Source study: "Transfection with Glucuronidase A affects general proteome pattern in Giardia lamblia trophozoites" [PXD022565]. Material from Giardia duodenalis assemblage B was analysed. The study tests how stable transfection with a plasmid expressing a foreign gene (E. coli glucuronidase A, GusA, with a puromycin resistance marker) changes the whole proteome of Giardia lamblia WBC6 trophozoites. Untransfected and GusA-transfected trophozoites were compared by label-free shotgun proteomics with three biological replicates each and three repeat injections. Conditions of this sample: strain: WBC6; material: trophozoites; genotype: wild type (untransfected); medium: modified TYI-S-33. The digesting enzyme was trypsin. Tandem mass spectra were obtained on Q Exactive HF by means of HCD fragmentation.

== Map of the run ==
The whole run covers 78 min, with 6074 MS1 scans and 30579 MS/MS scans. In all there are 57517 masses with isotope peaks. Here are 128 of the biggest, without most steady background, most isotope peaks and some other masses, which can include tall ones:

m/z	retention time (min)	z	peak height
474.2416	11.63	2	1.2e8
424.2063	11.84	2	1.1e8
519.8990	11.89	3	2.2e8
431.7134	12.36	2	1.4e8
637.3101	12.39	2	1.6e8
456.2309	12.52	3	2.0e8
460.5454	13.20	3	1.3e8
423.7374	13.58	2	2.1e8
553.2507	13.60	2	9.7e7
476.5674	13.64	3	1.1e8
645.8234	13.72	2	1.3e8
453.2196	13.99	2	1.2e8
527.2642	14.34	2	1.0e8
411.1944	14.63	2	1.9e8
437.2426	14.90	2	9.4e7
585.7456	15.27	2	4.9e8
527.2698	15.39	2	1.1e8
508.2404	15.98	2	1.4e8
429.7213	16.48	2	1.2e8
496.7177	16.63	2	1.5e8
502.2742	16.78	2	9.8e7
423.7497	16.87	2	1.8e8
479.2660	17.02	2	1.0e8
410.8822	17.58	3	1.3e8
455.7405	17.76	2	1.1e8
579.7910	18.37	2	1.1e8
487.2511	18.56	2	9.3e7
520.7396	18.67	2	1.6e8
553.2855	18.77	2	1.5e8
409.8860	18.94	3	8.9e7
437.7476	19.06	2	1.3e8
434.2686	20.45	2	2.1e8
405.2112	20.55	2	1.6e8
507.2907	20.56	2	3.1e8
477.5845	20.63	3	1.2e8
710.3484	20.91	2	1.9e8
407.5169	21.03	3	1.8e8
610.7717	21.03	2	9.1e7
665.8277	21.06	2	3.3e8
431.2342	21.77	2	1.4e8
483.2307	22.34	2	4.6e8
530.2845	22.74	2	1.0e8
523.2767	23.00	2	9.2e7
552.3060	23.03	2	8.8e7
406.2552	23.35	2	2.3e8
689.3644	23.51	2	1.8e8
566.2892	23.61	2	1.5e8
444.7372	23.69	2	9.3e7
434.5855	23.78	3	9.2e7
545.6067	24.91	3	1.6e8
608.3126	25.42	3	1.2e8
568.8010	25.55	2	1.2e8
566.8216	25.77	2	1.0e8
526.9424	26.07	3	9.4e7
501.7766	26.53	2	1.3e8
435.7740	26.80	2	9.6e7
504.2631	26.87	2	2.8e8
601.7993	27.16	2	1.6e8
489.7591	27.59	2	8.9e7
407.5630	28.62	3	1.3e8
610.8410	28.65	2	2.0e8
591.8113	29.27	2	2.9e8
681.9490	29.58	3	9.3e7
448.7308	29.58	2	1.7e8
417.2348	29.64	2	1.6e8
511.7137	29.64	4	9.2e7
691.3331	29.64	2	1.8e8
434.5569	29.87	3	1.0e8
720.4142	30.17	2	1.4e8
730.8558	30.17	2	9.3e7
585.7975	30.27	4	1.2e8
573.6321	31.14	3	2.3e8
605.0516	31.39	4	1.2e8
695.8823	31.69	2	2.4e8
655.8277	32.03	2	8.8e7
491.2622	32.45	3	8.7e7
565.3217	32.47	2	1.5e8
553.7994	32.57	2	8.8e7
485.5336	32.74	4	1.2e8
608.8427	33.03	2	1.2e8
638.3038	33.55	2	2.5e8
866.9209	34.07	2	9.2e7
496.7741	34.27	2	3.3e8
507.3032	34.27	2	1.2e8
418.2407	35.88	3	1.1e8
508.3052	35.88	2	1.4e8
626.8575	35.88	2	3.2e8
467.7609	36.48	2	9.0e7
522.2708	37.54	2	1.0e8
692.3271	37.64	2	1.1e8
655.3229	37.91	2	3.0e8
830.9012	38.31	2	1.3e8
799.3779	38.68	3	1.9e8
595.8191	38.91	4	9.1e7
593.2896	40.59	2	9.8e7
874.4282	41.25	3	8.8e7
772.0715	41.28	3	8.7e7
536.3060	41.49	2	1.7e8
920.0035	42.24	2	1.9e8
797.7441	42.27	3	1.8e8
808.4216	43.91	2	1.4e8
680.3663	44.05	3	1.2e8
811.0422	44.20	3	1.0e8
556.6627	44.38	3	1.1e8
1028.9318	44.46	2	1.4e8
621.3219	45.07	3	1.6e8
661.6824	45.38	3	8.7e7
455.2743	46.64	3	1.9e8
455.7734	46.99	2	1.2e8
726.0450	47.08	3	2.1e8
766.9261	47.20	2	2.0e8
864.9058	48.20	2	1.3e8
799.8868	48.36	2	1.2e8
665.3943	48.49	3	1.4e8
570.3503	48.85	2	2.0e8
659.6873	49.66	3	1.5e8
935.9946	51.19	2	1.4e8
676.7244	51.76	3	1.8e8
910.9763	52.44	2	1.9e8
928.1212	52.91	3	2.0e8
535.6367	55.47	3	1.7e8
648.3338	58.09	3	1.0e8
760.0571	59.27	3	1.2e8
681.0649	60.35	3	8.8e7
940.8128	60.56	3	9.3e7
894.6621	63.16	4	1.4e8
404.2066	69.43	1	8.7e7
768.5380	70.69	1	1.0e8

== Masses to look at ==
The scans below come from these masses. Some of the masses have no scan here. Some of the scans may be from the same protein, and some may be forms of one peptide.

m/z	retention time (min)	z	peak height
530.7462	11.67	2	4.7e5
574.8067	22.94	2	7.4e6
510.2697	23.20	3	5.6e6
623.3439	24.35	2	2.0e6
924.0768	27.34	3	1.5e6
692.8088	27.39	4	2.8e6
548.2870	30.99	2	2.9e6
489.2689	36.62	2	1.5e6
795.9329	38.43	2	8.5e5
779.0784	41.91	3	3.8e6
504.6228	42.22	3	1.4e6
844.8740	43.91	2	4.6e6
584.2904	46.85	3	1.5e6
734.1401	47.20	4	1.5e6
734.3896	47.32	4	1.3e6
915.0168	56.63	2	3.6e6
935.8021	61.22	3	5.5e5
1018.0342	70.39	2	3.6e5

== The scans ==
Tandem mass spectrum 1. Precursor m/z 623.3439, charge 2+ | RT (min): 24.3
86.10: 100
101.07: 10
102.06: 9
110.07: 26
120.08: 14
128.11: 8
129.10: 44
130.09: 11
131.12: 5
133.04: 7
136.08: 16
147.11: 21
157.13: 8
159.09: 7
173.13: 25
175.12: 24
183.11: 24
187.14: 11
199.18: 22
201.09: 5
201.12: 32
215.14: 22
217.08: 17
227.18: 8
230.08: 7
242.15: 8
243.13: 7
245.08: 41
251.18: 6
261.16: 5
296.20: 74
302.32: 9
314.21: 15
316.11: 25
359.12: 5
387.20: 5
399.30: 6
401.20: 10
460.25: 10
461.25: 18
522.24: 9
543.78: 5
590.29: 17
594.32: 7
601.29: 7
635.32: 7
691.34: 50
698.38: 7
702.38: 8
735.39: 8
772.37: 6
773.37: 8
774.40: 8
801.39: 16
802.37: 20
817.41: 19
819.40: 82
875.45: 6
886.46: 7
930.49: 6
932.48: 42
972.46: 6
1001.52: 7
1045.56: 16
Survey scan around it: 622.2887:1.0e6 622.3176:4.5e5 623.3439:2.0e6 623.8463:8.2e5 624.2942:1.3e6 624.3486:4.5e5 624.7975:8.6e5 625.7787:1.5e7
Explained peaks:
175.12: y1 +R
461.25: y4 +SAQ
590.29: y5 +E
691.34: y6 +T
819.40: y7 +Q
932.48: y8 +I
1045.56: y9 +L
201.12: b2 +VT
314.21: b3 +L
801.39: y7-H2O
802.37: y7-NH3
401.20: y7-H2O^2
183.11: b2-H2O
296.20: b3-H2O
173.13: a2
187.14: internal-TL-CO
199.18: internal-LI-CO
215.14: internal-TL
217.08: internal-ES
227.18: internal-LI
242.15: internal-IQ
86.10: imm. L/I
101.07: imm. Q
102.06: imm. E
Match: VTLIQTESAQR - high
Source protein: Protein 21.1 (QR46_3049, A0A132NSK2)

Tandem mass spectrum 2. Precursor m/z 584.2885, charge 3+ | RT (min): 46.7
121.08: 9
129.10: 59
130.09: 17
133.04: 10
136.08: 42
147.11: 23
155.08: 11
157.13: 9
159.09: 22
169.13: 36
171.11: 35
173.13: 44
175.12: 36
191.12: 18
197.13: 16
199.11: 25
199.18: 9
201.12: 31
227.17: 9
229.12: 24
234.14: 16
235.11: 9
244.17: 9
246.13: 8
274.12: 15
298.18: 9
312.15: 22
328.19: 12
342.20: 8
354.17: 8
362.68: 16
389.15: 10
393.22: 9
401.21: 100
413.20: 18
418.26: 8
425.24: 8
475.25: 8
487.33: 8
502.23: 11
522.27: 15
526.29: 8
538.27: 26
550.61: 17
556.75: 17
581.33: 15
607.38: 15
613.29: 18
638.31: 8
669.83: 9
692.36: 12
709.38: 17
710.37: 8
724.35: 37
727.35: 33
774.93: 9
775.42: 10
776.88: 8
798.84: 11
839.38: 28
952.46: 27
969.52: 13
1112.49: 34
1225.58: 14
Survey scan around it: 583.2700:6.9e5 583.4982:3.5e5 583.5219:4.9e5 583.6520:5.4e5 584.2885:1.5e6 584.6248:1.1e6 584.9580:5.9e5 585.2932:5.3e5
Explained peaks:
175.12: y1 +R
401.21: y3 +PE
538.27: y4 +H
724.35: y5 +W
362.68: y5^2
839.38: y6 +D
952.46: y7 +L
1112.49: y8 +C[Carbamidomethyl]
556.75: y8^2
1225.58: y9 +L
613.29: y9^2
669.83: y10^2 +I
727.35: y11^2 +D
776.88: y12^2 +V
550.61: y13^3 +P
199.11: b2 +TP
298.18: b3 +V
413.20: b4 +D
526.29: b5 +I
354.17: y5-NH3^2
171.11: a2
169.13: internal-PV-CO
197.13: internal-PV
199.18: internal-IL-CO
201.12: internal-DI-CO
227.17: internal-IL
229.12: internal-DI
246.13: internal-LC[Carbamidomethyl]-CO
274.12: internal-LC[Carbamidomethyl]
312.15: internal-PVD
328.19: internal-VDI
342.20: internal-DIL
389.15: internal-C[Carbamidomethyl]LD
425.24: internal-PVDI
502.23: internal-DILC[Carbamidomethyl]
133.04: imm. C(cam)
159.09: imm. W
Match: TPVDILC[Carbamidomethyl]LDWHPER - high

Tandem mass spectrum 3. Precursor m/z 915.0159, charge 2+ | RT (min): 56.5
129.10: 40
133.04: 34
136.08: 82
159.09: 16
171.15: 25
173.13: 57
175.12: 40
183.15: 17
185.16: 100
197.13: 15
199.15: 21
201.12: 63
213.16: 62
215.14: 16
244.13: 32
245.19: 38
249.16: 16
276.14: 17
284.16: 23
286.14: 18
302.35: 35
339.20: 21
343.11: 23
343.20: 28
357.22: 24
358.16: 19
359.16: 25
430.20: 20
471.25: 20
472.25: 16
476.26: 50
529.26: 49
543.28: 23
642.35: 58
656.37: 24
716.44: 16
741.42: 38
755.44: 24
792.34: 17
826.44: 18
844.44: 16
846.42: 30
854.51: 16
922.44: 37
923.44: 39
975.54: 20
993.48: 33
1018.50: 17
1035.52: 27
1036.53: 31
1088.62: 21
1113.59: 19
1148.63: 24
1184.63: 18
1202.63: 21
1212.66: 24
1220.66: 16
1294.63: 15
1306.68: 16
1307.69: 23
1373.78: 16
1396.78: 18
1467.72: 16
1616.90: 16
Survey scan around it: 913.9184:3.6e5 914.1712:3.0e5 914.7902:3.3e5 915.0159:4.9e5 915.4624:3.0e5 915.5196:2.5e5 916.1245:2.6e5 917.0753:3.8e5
Explained peaks:
245.19: y2 +LL
975.54: y9
1088.62: y10 +I
1373.78: y13 +DAV
1616.90: y16 +SGV
213.16: b2 +VI
357.22: b4 +SG
642.35: b7 +VDA
741.42: b8 +V
854.51: b9 +I
1212.66: b12 +DKD
1396.78: b14 +LA
339.20: b4-H2O
185.16: a2
244.13: internal-SGV
286.14: internal-VDA
359.16: internal-DKD
472.25: internal-IDKD
Match: VISGVDAVIDKDLATSLL - high

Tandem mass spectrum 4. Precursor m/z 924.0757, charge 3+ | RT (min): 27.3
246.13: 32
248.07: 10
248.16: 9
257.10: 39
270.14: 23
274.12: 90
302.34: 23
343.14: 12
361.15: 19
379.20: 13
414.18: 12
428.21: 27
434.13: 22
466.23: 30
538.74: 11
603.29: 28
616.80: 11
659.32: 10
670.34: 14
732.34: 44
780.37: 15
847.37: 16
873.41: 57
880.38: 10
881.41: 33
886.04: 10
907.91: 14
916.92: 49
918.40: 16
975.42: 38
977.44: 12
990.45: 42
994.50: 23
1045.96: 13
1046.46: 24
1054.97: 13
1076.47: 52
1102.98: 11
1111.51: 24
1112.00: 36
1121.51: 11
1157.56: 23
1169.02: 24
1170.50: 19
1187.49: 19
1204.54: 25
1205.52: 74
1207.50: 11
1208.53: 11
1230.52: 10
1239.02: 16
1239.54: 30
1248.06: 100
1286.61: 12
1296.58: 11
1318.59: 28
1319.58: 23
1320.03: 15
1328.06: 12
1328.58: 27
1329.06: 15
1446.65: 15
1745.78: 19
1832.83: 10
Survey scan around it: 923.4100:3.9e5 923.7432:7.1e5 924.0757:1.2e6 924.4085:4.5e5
Explained peaks:
248.16: y2 +TK
379.20: y3 +M
466.23: y4 +S
603.29: y5 +H
732.34: y6 +E
847.37: y7 +D
918.40: y8 +A
975.42: y9 +G
1076.47: y10 +T
538.74: y10^2
1205.52: y11 +E
1318.59: y12 +I
873.41: y16^2
1832.83: y17 +S
916.92: y17^2
990.45: y18^2 +F
1111.51: y20^2 +NQ
1169.02: y21^2 +D
1204.54: y22^2 +A
1248.06: y23^2 +S
1328.06: y24^2 +C[Carbamidomethyl]
274.12: b2 +IC[Carbamidomethyl]
361.15: b3 +S
1207.50: b11
1187.49: y11-H2O
907.91: y17-H2O^2
1045.96: y19-NH3^2
1239.54: y23-NH3^2
343.14: b3-H2O
414.18: b4-H2O
246.13: a2
248.07: internal-C[Carbamidomethyl]S
428.21: internal-PSDK
434.13: internal-C[Carbamidomethyl]SAD
1046.46: y19-NH3^2 isotope
Match: IC[Carbamidomethyl]SADNQFSPSDKIETGADEHSMTK with an M+2 precursor - high

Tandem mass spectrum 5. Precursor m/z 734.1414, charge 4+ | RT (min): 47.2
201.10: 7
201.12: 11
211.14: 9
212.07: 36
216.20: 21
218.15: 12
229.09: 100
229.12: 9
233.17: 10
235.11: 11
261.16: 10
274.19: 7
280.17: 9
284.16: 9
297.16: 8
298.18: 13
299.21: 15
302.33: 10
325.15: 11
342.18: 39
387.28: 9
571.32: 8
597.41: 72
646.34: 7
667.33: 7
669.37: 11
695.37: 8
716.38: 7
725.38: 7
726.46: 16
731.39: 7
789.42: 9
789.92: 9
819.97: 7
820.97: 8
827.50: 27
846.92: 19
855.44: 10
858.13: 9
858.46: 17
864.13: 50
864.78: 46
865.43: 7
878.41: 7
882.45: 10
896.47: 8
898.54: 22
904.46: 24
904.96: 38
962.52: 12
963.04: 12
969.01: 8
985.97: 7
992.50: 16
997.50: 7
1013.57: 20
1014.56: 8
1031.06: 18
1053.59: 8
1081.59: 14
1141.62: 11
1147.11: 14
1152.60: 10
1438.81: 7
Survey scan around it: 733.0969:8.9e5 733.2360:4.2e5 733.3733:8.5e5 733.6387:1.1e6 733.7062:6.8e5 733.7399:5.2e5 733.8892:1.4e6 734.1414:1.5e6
Explained peaks:
274.19: y2 +VR
387.28: y3 +L
597.41: y5 +PI
299.21: y5^2
726.46: y6 +E
827.50: y7 +T
898.54: y8 +A
1013.57: y9 +D
1141.62: y10 +Q
571.32: y10^2
1438.81: y13 +PSL
962.52: y17^2
1031.06: y18^2 +H
1081.59: y19^2 +T
1147.11: y20^2 +M
864.13: y23^3 +PSI
229.09: b2 +NN
342.18: b3 +L
212.07: b2-NH3
325.15: b3-NH3
201.10: a2
201.12: internal-SI
211.14: internal-LP
280.17: internal-LPS-H2O
298.18: internal-LPS
667.33: internal-PSIMTH
Match: NNLPSIMTHTLRDPSLQDATEPILVR with an M+2 precursor - high

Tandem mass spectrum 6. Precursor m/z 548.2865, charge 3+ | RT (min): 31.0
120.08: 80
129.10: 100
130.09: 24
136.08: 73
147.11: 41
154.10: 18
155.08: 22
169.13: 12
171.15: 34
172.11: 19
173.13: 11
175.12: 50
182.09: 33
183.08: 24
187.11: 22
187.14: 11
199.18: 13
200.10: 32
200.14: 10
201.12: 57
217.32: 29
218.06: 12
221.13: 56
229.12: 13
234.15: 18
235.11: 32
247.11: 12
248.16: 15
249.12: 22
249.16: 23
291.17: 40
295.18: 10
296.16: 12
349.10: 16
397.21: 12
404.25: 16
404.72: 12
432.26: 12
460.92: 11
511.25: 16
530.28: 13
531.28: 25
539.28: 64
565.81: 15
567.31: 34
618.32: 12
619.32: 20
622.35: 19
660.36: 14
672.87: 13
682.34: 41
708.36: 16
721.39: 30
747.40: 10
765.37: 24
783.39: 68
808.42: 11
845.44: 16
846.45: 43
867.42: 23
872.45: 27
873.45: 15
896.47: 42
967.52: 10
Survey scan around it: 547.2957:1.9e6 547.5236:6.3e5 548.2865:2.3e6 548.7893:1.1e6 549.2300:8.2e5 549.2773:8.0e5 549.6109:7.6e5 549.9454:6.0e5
Explained peaks: no ion series assigned
Match: no peptide assigned
Part of the spectrum fits: QALTDYLGSK/2 at m/z 548.29, with y1 147.11, b2 200.10, y2 234.15, y3 291.17, y4 404.25, y5 567.31, y6 682.34, y7 783.39, y8 896.47

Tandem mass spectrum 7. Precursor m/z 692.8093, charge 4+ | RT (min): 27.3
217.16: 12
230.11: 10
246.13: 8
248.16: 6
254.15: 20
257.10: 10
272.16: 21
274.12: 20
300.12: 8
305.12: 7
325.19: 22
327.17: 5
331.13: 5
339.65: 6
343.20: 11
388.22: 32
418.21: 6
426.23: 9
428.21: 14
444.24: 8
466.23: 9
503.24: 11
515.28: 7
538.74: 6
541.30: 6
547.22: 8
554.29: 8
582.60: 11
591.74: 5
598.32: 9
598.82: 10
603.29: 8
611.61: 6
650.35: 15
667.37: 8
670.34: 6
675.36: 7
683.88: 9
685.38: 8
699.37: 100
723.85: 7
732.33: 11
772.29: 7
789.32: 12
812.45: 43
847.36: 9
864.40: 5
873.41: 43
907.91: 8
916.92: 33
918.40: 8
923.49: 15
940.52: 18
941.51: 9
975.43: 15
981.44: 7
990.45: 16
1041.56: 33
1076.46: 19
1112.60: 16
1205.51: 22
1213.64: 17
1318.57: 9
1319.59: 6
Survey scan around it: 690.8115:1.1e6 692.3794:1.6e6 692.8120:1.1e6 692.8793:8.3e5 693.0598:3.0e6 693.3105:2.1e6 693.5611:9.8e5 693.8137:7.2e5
Explained peaks:
248.16: y2 +TK
466.23: y4 +SM
603.29: y5 +H
732.33: y6 +E
847.36: y7 +D
918.40: y8 +A
975.43: y9 +G
1076.46: y10 +T
538.74: y10^2
1205.51: y11 +E
723.85: y13^2 +KI
873.41: y16^2 +PSD
582.60: y16^3
916.92: y17^2 +S
611.61: y17^3
990.45: y18^2 +F
274.12: b2 +IC[Carbamidomethyl]
547.22: b5 +SAD
789.32: b7 +NQ
864.40: y16-H2O^2
907.91: y17-H2O^2
981.44: y18-H2O^2
772.29: b7-NH3
246.13: a2
230.11: internal-TGA
300.12: internal-PSD
428.21: internal-PSDK
444.24: internal-SDKI
670.34: internal-PSDKIE
Match: IC[Carbamidomethyl]SADNQFSPSDKIETGADEHSMTK - high

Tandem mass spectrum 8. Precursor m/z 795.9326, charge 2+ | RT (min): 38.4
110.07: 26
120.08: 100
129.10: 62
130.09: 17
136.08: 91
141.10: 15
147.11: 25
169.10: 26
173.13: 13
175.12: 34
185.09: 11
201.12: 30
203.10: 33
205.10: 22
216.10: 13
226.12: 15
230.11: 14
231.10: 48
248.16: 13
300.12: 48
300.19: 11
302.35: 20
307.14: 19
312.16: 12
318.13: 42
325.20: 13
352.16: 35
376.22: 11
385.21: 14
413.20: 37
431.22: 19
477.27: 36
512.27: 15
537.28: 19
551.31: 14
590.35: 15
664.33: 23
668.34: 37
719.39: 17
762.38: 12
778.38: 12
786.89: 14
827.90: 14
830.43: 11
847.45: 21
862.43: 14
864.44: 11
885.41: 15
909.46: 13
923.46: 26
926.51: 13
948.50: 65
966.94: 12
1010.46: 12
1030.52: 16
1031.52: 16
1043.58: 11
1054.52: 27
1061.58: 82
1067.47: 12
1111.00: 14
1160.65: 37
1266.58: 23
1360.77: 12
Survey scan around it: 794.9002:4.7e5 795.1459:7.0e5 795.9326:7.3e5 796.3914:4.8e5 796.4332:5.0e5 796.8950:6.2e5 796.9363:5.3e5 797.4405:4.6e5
Explained peaks:
147.11: y1 +K
248.16: y2 +T
376.22: y3 +Q
477.27: y4 +T
590.35: y5 +L
719.39: y6 +E
847.45: y7 +Q
948.50: y8 +T
1061.58: y9 +L
1160.65: y10 +V
1360.77: y12 +SL
231.10: b2 +TE
318.13: b3 +S
431.22: b4 +L
129.10: y1-H2O
130.09: y1-NH3
830.43: y7-NH3
1043.58: y9-H2O
300.12: b3-H2O
413.20: b4-H2O
512.27: b5-H2O
203.10: a2
300.19: internal-SLV
Match: TESLVLTQELTQTK - high
Source protein: Protein 21.1 (QR46_3049, A0A132NSK2)

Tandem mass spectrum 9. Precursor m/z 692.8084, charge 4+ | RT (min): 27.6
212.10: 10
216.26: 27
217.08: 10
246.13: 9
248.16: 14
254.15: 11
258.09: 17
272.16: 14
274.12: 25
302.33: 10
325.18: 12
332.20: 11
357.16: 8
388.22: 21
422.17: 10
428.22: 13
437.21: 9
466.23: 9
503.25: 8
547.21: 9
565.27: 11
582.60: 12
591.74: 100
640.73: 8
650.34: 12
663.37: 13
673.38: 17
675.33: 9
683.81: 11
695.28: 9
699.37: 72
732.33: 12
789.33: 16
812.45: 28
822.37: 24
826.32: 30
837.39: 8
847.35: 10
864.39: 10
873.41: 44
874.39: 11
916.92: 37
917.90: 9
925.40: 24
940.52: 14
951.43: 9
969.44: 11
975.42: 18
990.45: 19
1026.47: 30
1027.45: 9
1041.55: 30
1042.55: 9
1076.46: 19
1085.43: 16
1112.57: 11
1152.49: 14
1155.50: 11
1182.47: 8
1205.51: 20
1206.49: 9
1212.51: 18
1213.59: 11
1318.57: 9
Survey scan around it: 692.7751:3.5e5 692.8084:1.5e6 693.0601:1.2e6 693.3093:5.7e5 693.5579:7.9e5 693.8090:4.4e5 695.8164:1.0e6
Same precursor as scan 7 and at about the same time. Shared peaks include that scan's y7, y9, y10, y11, y16^2, y16^3, y17^2 and y18^2.
Explained peaks:
248.16: y2 +TK
466.23: y4 +SM
732.33: y6 +EH
847.35: y7 +D
975.42: y9 +GA
1076.46: y10 +T
1205.51: y11 +E
1318.57: y12 +I
873.41: y16^2
582.60: y16^3
916.92: y17^2 +S
990.45: y18^2 +F
274.12: b2 +IC[Carbamidomethyl]
547.21: b5 +SAD
789.33: b7 +NQ
864.39: y16-H2O^2
246.13: a2
428.22: internal-PSDK
Match: IC[Carbamidomethyl]SADNQFSPSDKIETGADEHSMTK - high

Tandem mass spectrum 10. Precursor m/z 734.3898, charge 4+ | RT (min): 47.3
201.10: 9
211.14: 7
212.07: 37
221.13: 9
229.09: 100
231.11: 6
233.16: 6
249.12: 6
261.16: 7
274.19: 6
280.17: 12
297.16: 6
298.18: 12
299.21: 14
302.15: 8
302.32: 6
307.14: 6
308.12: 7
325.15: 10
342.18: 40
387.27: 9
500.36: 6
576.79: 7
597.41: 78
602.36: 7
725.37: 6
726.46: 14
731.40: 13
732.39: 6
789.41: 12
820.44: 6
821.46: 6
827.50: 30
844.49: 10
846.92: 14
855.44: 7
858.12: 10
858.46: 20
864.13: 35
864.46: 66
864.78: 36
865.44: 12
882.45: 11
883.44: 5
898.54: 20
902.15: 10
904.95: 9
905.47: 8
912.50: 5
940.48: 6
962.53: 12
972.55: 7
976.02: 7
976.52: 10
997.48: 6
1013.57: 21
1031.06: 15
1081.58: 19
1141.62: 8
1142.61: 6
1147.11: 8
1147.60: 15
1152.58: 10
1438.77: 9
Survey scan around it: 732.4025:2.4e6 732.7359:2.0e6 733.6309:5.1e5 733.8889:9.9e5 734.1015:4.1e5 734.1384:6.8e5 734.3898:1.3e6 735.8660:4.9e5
Explained peaks:
274.19: y2 +VR
387.27: y3 +L
500.36: y4 +I
597.41: y5 +P
299.21: y5^2
726.46: y6 +E
827.50: y7 +T
898.54: y8 +A
1013.57: y9 +D
1141.62: y10 +Q
962.53: y17^2
1031.06: y18^2 +H
1081.58: y19^2 +T
864.13: y23^3
229.09: b2 +NN
342.18: b3 +L
212.07: b2-NH3
325.15: b3-NH3
201.10: a2
211.14: internal-LP
280.17: internal-LPS-H2O
298.18: internal-LPS
864.46: y23^3 isotope
Match: NNLPSIMTHTLRDPSLQDATEPILVR with an M+3 precursor - high

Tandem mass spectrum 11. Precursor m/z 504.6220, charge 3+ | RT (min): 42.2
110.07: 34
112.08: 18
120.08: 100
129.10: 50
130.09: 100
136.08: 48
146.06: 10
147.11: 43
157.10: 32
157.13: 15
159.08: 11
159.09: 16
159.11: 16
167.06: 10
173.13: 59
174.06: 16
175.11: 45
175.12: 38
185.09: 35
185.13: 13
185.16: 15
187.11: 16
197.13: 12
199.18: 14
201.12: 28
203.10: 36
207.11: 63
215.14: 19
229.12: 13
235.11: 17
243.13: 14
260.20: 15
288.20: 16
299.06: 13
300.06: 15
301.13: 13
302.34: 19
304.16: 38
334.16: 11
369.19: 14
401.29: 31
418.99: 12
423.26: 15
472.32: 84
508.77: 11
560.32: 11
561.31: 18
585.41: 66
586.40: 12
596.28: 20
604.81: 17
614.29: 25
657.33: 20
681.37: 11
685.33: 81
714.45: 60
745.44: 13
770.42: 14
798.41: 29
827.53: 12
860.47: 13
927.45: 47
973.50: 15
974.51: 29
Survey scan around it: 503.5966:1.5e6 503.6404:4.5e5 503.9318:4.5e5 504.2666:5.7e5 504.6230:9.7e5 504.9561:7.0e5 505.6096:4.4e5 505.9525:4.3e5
Explained peaks:
175.12: y1 +R
288.20: y2 +L
401.29: y3 +L
472.32: y4 +A
585.41: y5 +I
714.45: y6 +E
827.53: y7 +L
369.19: b3 +RPD
614.29: b6 +GST
685.33: b7 +A
798.41: b8 +L
927.45: b9 +E
596.28: b6-H2O
334.16: b7-H2O^2
657.33: a7
770.42: a8
Match: RPDGSTALEIALLR - high
Source protein: Protein 21.1 (QR46_3049, A0A132NSK2)

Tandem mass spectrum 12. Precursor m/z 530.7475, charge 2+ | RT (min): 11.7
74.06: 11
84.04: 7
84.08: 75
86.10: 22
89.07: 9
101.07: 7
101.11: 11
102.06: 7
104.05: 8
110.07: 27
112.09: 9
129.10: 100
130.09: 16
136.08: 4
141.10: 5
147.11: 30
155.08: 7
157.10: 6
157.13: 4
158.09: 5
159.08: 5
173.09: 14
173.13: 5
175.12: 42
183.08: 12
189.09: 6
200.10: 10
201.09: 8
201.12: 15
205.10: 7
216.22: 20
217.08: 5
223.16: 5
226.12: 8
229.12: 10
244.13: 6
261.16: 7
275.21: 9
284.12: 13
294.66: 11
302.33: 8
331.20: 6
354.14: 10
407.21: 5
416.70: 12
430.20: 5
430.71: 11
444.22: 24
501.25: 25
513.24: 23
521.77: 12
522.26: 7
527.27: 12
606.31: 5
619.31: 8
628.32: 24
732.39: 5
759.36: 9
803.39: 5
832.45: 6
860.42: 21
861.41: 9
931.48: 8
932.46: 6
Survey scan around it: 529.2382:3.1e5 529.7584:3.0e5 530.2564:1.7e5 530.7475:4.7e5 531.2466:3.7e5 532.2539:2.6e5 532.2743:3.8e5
Explained peaks:
175.12: y1 +R
527.27: y4 +TNH
628.32: y5 +T
759.36: y6 +M
860.42: y7 +T
430.71: y7^2
201.09: b2 +EA
158.09: y1-NH3
183.08: b2-H2O
284.12: b3-H2O
102.06: a1
173.09: a2
74.06: imm. T
84.04: imm. E-H2O
104.05: imm. M
110.07: imm. H
112.09: imm. R-NH3
Match: EATMTTNHR - high
Source protein: Protein 21.1 (QR46_3049, A0A132NSK2)

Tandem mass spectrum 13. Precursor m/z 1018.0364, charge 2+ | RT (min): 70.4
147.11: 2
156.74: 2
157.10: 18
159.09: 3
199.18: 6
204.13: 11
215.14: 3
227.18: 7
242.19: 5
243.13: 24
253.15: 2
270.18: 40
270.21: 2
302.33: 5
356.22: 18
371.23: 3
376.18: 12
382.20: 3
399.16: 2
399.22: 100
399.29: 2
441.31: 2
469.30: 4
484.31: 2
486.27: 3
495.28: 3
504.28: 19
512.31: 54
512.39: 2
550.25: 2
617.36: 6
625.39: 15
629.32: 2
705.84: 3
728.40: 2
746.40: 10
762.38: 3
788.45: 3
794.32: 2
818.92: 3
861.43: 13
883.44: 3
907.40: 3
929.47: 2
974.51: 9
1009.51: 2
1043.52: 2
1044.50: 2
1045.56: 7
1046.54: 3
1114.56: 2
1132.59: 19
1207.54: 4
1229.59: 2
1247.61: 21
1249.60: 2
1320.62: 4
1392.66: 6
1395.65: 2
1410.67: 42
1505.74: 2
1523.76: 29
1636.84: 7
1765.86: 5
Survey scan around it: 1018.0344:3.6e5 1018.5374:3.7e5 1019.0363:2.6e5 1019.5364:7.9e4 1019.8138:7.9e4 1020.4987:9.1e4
Explained peaks:
1247.61: y10
1410.67: y11 +Y
705.84: y11^2
1523.76: y12 +L
762.38: y12^2
1636.84: y13 +I
818.92: y13^2
215.14: b2 +TL
399.22: b4 +SP
512.31: b5 +I
625.39: b6 +L
788.45: b7 +Y
371.23: y3-H2O
484.31: y4-H2O
1229.59: y10-H2O
1392.66: y11-H2O
1505.74: y12-H2O
1009.51: precursor-NH3^2
199.18: internal-IL-CO
227.18: internal-IL
Match: TLSPILYREDDETLTLR - fairly high
Source protein: Putative Spindle pole protein (QR46_2125, A0A132NV16)

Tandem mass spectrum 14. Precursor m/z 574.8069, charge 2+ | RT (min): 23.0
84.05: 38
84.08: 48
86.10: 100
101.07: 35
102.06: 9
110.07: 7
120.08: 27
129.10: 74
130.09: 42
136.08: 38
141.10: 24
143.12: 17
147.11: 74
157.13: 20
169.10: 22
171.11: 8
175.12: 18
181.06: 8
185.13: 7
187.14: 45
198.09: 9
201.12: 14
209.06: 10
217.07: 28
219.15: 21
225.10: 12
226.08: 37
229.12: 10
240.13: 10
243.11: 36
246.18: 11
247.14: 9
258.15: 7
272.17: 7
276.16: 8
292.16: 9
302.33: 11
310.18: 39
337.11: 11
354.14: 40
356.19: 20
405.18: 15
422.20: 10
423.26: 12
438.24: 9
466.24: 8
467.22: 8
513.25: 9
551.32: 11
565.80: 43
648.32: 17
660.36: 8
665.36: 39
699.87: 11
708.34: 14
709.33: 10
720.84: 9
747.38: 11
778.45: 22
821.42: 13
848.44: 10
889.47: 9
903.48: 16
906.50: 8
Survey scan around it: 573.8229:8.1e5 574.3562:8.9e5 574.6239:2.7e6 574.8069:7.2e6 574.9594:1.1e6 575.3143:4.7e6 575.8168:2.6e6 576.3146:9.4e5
Explained peaks:
147.11: y1 +K
310.18: y2 +Y
423.26: y3 +L
551.32: y4 +Q
665.36: y5 +N
778.45: y6 +I
906.50: y7 +Q
243.11: b2 +QN
129.10: y1-H2O
130.09: y1-NH3
292.16: y2-H2O
889.47: y7-NH3
225.10: b2-H2O
226.08: b2-NH3
354.14: b3-NH3
466.24: b4-H2O
467.22: b4-NH3
708.34: b6-H2O
709.33: b6-NH3
821.42: b7-H2O
101.07: a1
565.80: precursor-H2O^2
356.19: internal-NQI
84.05: imm. Q-NH3
84.08: imm. K-NH3
86.10: imm. L/I
136.08: imm. Y
Match: QNQINQLYK - high

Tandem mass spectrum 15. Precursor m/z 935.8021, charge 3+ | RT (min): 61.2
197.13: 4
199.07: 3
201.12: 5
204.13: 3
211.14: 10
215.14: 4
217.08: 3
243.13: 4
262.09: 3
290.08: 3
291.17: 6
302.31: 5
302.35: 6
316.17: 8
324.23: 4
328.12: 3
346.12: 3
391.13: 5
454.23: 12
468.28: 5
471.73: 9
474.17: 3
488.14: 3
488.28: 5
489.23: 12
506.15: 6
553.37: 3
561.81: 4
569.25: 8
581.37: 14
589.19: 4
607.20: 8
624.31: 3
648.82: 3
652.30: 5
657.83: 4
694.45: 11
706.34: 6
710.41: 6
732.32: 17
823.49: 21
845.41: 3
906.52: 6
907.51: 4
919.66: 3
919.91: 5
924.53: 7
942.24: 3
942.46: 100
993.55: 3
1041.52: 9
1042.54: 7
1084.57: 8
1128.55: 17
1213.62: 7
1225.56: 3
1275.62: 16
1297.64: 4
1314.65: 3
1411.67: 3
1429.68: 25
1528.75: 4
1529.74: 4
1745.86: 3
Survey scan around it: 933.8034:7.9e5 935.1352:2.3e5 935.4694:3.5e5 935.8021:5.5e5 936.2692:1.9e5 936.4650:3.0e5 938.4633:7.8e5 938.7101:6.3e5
Explained peaks:
204.13: y2 +GK
291.17: y3 +S
454.23: y4 +Y
569.25: y5 +D
732.32: y6 +Y
845.41: y7 +I
942.46: y8 +P
471.73: y8^2
1041.52: y9 +V
1128.55: y10 +S
1275.62: y11 +F
211.14: b2 +IP
324.23: b3 +L
468.28: b5 +SG
581.37: b6 +L
694.45: b7 +L
823.49: b8 +E
924.53: b9 +T
1084.57: b10 +C[Carbamidomethyl]
1213.62: b11 +E
1314.65: b12 +T
1429.68: b13 +D
1528.75: b14 +V
906.52: b9-H2O
1411.67: b13-H2O
553.37: a6
197.13: internal-VP
199.07: internal-TD-H2O
201.12: internal-LS
215.14: internal-LE-CO
217.08: internal-TD
243.13: internal-LE
262.09: internal-TC[Carbamidomethyl]
290.08: internal-C[Carbamidomethyl]E
346.12: internal-ETD
391.13: internal-ETC[Carbamidomethyl]
489.23: internal-PIYD
506.15: internal-C[Carbamidomethyl]ETD
652.30: internal-PIYDY
Match: IPLSGLLETC[Carbamidomethyl]ETDVFSVPIYDYSGK with an M+2 precursor - high

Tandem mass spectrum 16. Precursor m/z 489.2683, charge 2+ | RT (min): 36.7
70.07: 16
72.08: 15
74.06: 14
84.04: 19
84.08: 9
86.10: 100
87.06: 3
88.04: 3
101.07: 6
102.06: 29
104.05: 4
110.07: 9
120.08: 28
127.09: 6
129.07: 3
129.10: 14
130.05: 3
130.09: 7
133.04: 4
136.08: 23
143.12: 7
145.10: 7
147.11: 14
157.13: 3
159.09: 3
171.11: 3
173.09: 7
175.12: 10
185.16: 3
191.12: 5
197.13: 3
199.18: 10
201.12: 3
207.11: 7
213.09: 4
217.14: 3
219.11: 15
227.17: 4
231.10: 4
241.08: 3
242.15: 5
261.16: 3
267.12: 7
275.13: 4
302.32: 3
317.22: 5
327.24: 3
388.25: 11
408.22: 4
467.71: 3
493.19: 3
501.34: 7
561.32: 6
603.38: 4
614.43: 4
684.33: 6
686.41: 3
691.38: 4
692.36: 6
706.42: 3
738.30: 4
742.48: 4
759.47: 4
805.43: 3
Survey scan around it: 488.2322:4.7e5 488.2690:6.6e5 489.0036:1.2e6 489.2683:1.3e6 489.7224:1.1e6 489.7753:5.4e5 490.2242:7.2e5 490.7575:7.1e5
Explained peaks:
175.12: y1 +R
561.32: y5
692.36: y6 +M
805.43: y7 +L
173.09: b2 +TA
74.06: a1
145.10: a2
86.10: imm. L/I
104.05: imm. M
Match: TALMMAALR - high
Source protein: Protein 21.1 (QR46_3049, A0A132NSK2)

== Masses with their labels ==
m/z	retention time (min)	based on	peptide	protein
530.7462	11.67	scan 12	EATMTTNHR	Protein 21.1 (A0A132NSK2)
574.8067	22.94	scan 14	QNQINQLYK	-
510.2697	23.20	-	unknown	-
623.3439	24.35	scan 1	VTLIQTESAQR	Protein 21.1 (A0A132NSK2)
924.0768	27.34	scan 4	IC[Carbamidomethyl]SADNQFSPSDKIETGADEHSMTK with an M+2 precursor	-
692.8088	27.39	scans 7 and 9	IC[Carbamidomethyl]SADNQFSPSDKIETGADEHSMTK	-
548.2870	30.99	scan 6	unknown	-
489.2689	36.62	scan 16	TALMMAALR	Protein 21.1 (A0A132NSK2)
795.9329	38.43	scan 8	TESLVLTQELTQTK	Protein 21.1 (A0A132NSK2)
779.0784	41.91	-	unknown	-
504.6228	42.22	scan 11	RPDGSTALEIALLR	Protein 21.1 (A0A132NSK2)
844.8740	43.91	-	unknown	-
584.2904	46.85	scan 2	TPVDILC[Carbamidomethyl]LDWHPER	-
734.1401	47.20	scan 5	NNLPSIMTHTLRDPSLQDATEPILVR with an M+2 precursor	-
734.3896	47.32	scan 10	NNLPSIMTHTLRDPSLQDATEPILVR with an M+3 precursor	-
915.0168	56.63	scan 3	VISGVDAVIDKDLATSLL	-
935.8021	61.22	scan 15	IPLSGLLETC[Carbamidomethyl]ETDVFSVPIYDYSGK with an M+2 precursor	-
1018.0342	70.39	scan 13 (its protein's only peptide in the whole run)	TLSPILYREDDETLTLR	Putative Spindle pole protein (A0A132NV16) (rests on one peptide)

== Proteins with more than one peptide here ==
- Scans 1, 8, 11, 12 and 16: 5 peptides of Protein 21.1 (QR46_3049, A0A132NSK2). These scans cover residues 69-77, 285-298, 403-413, 517-530 and 771-779 of its 837 residues.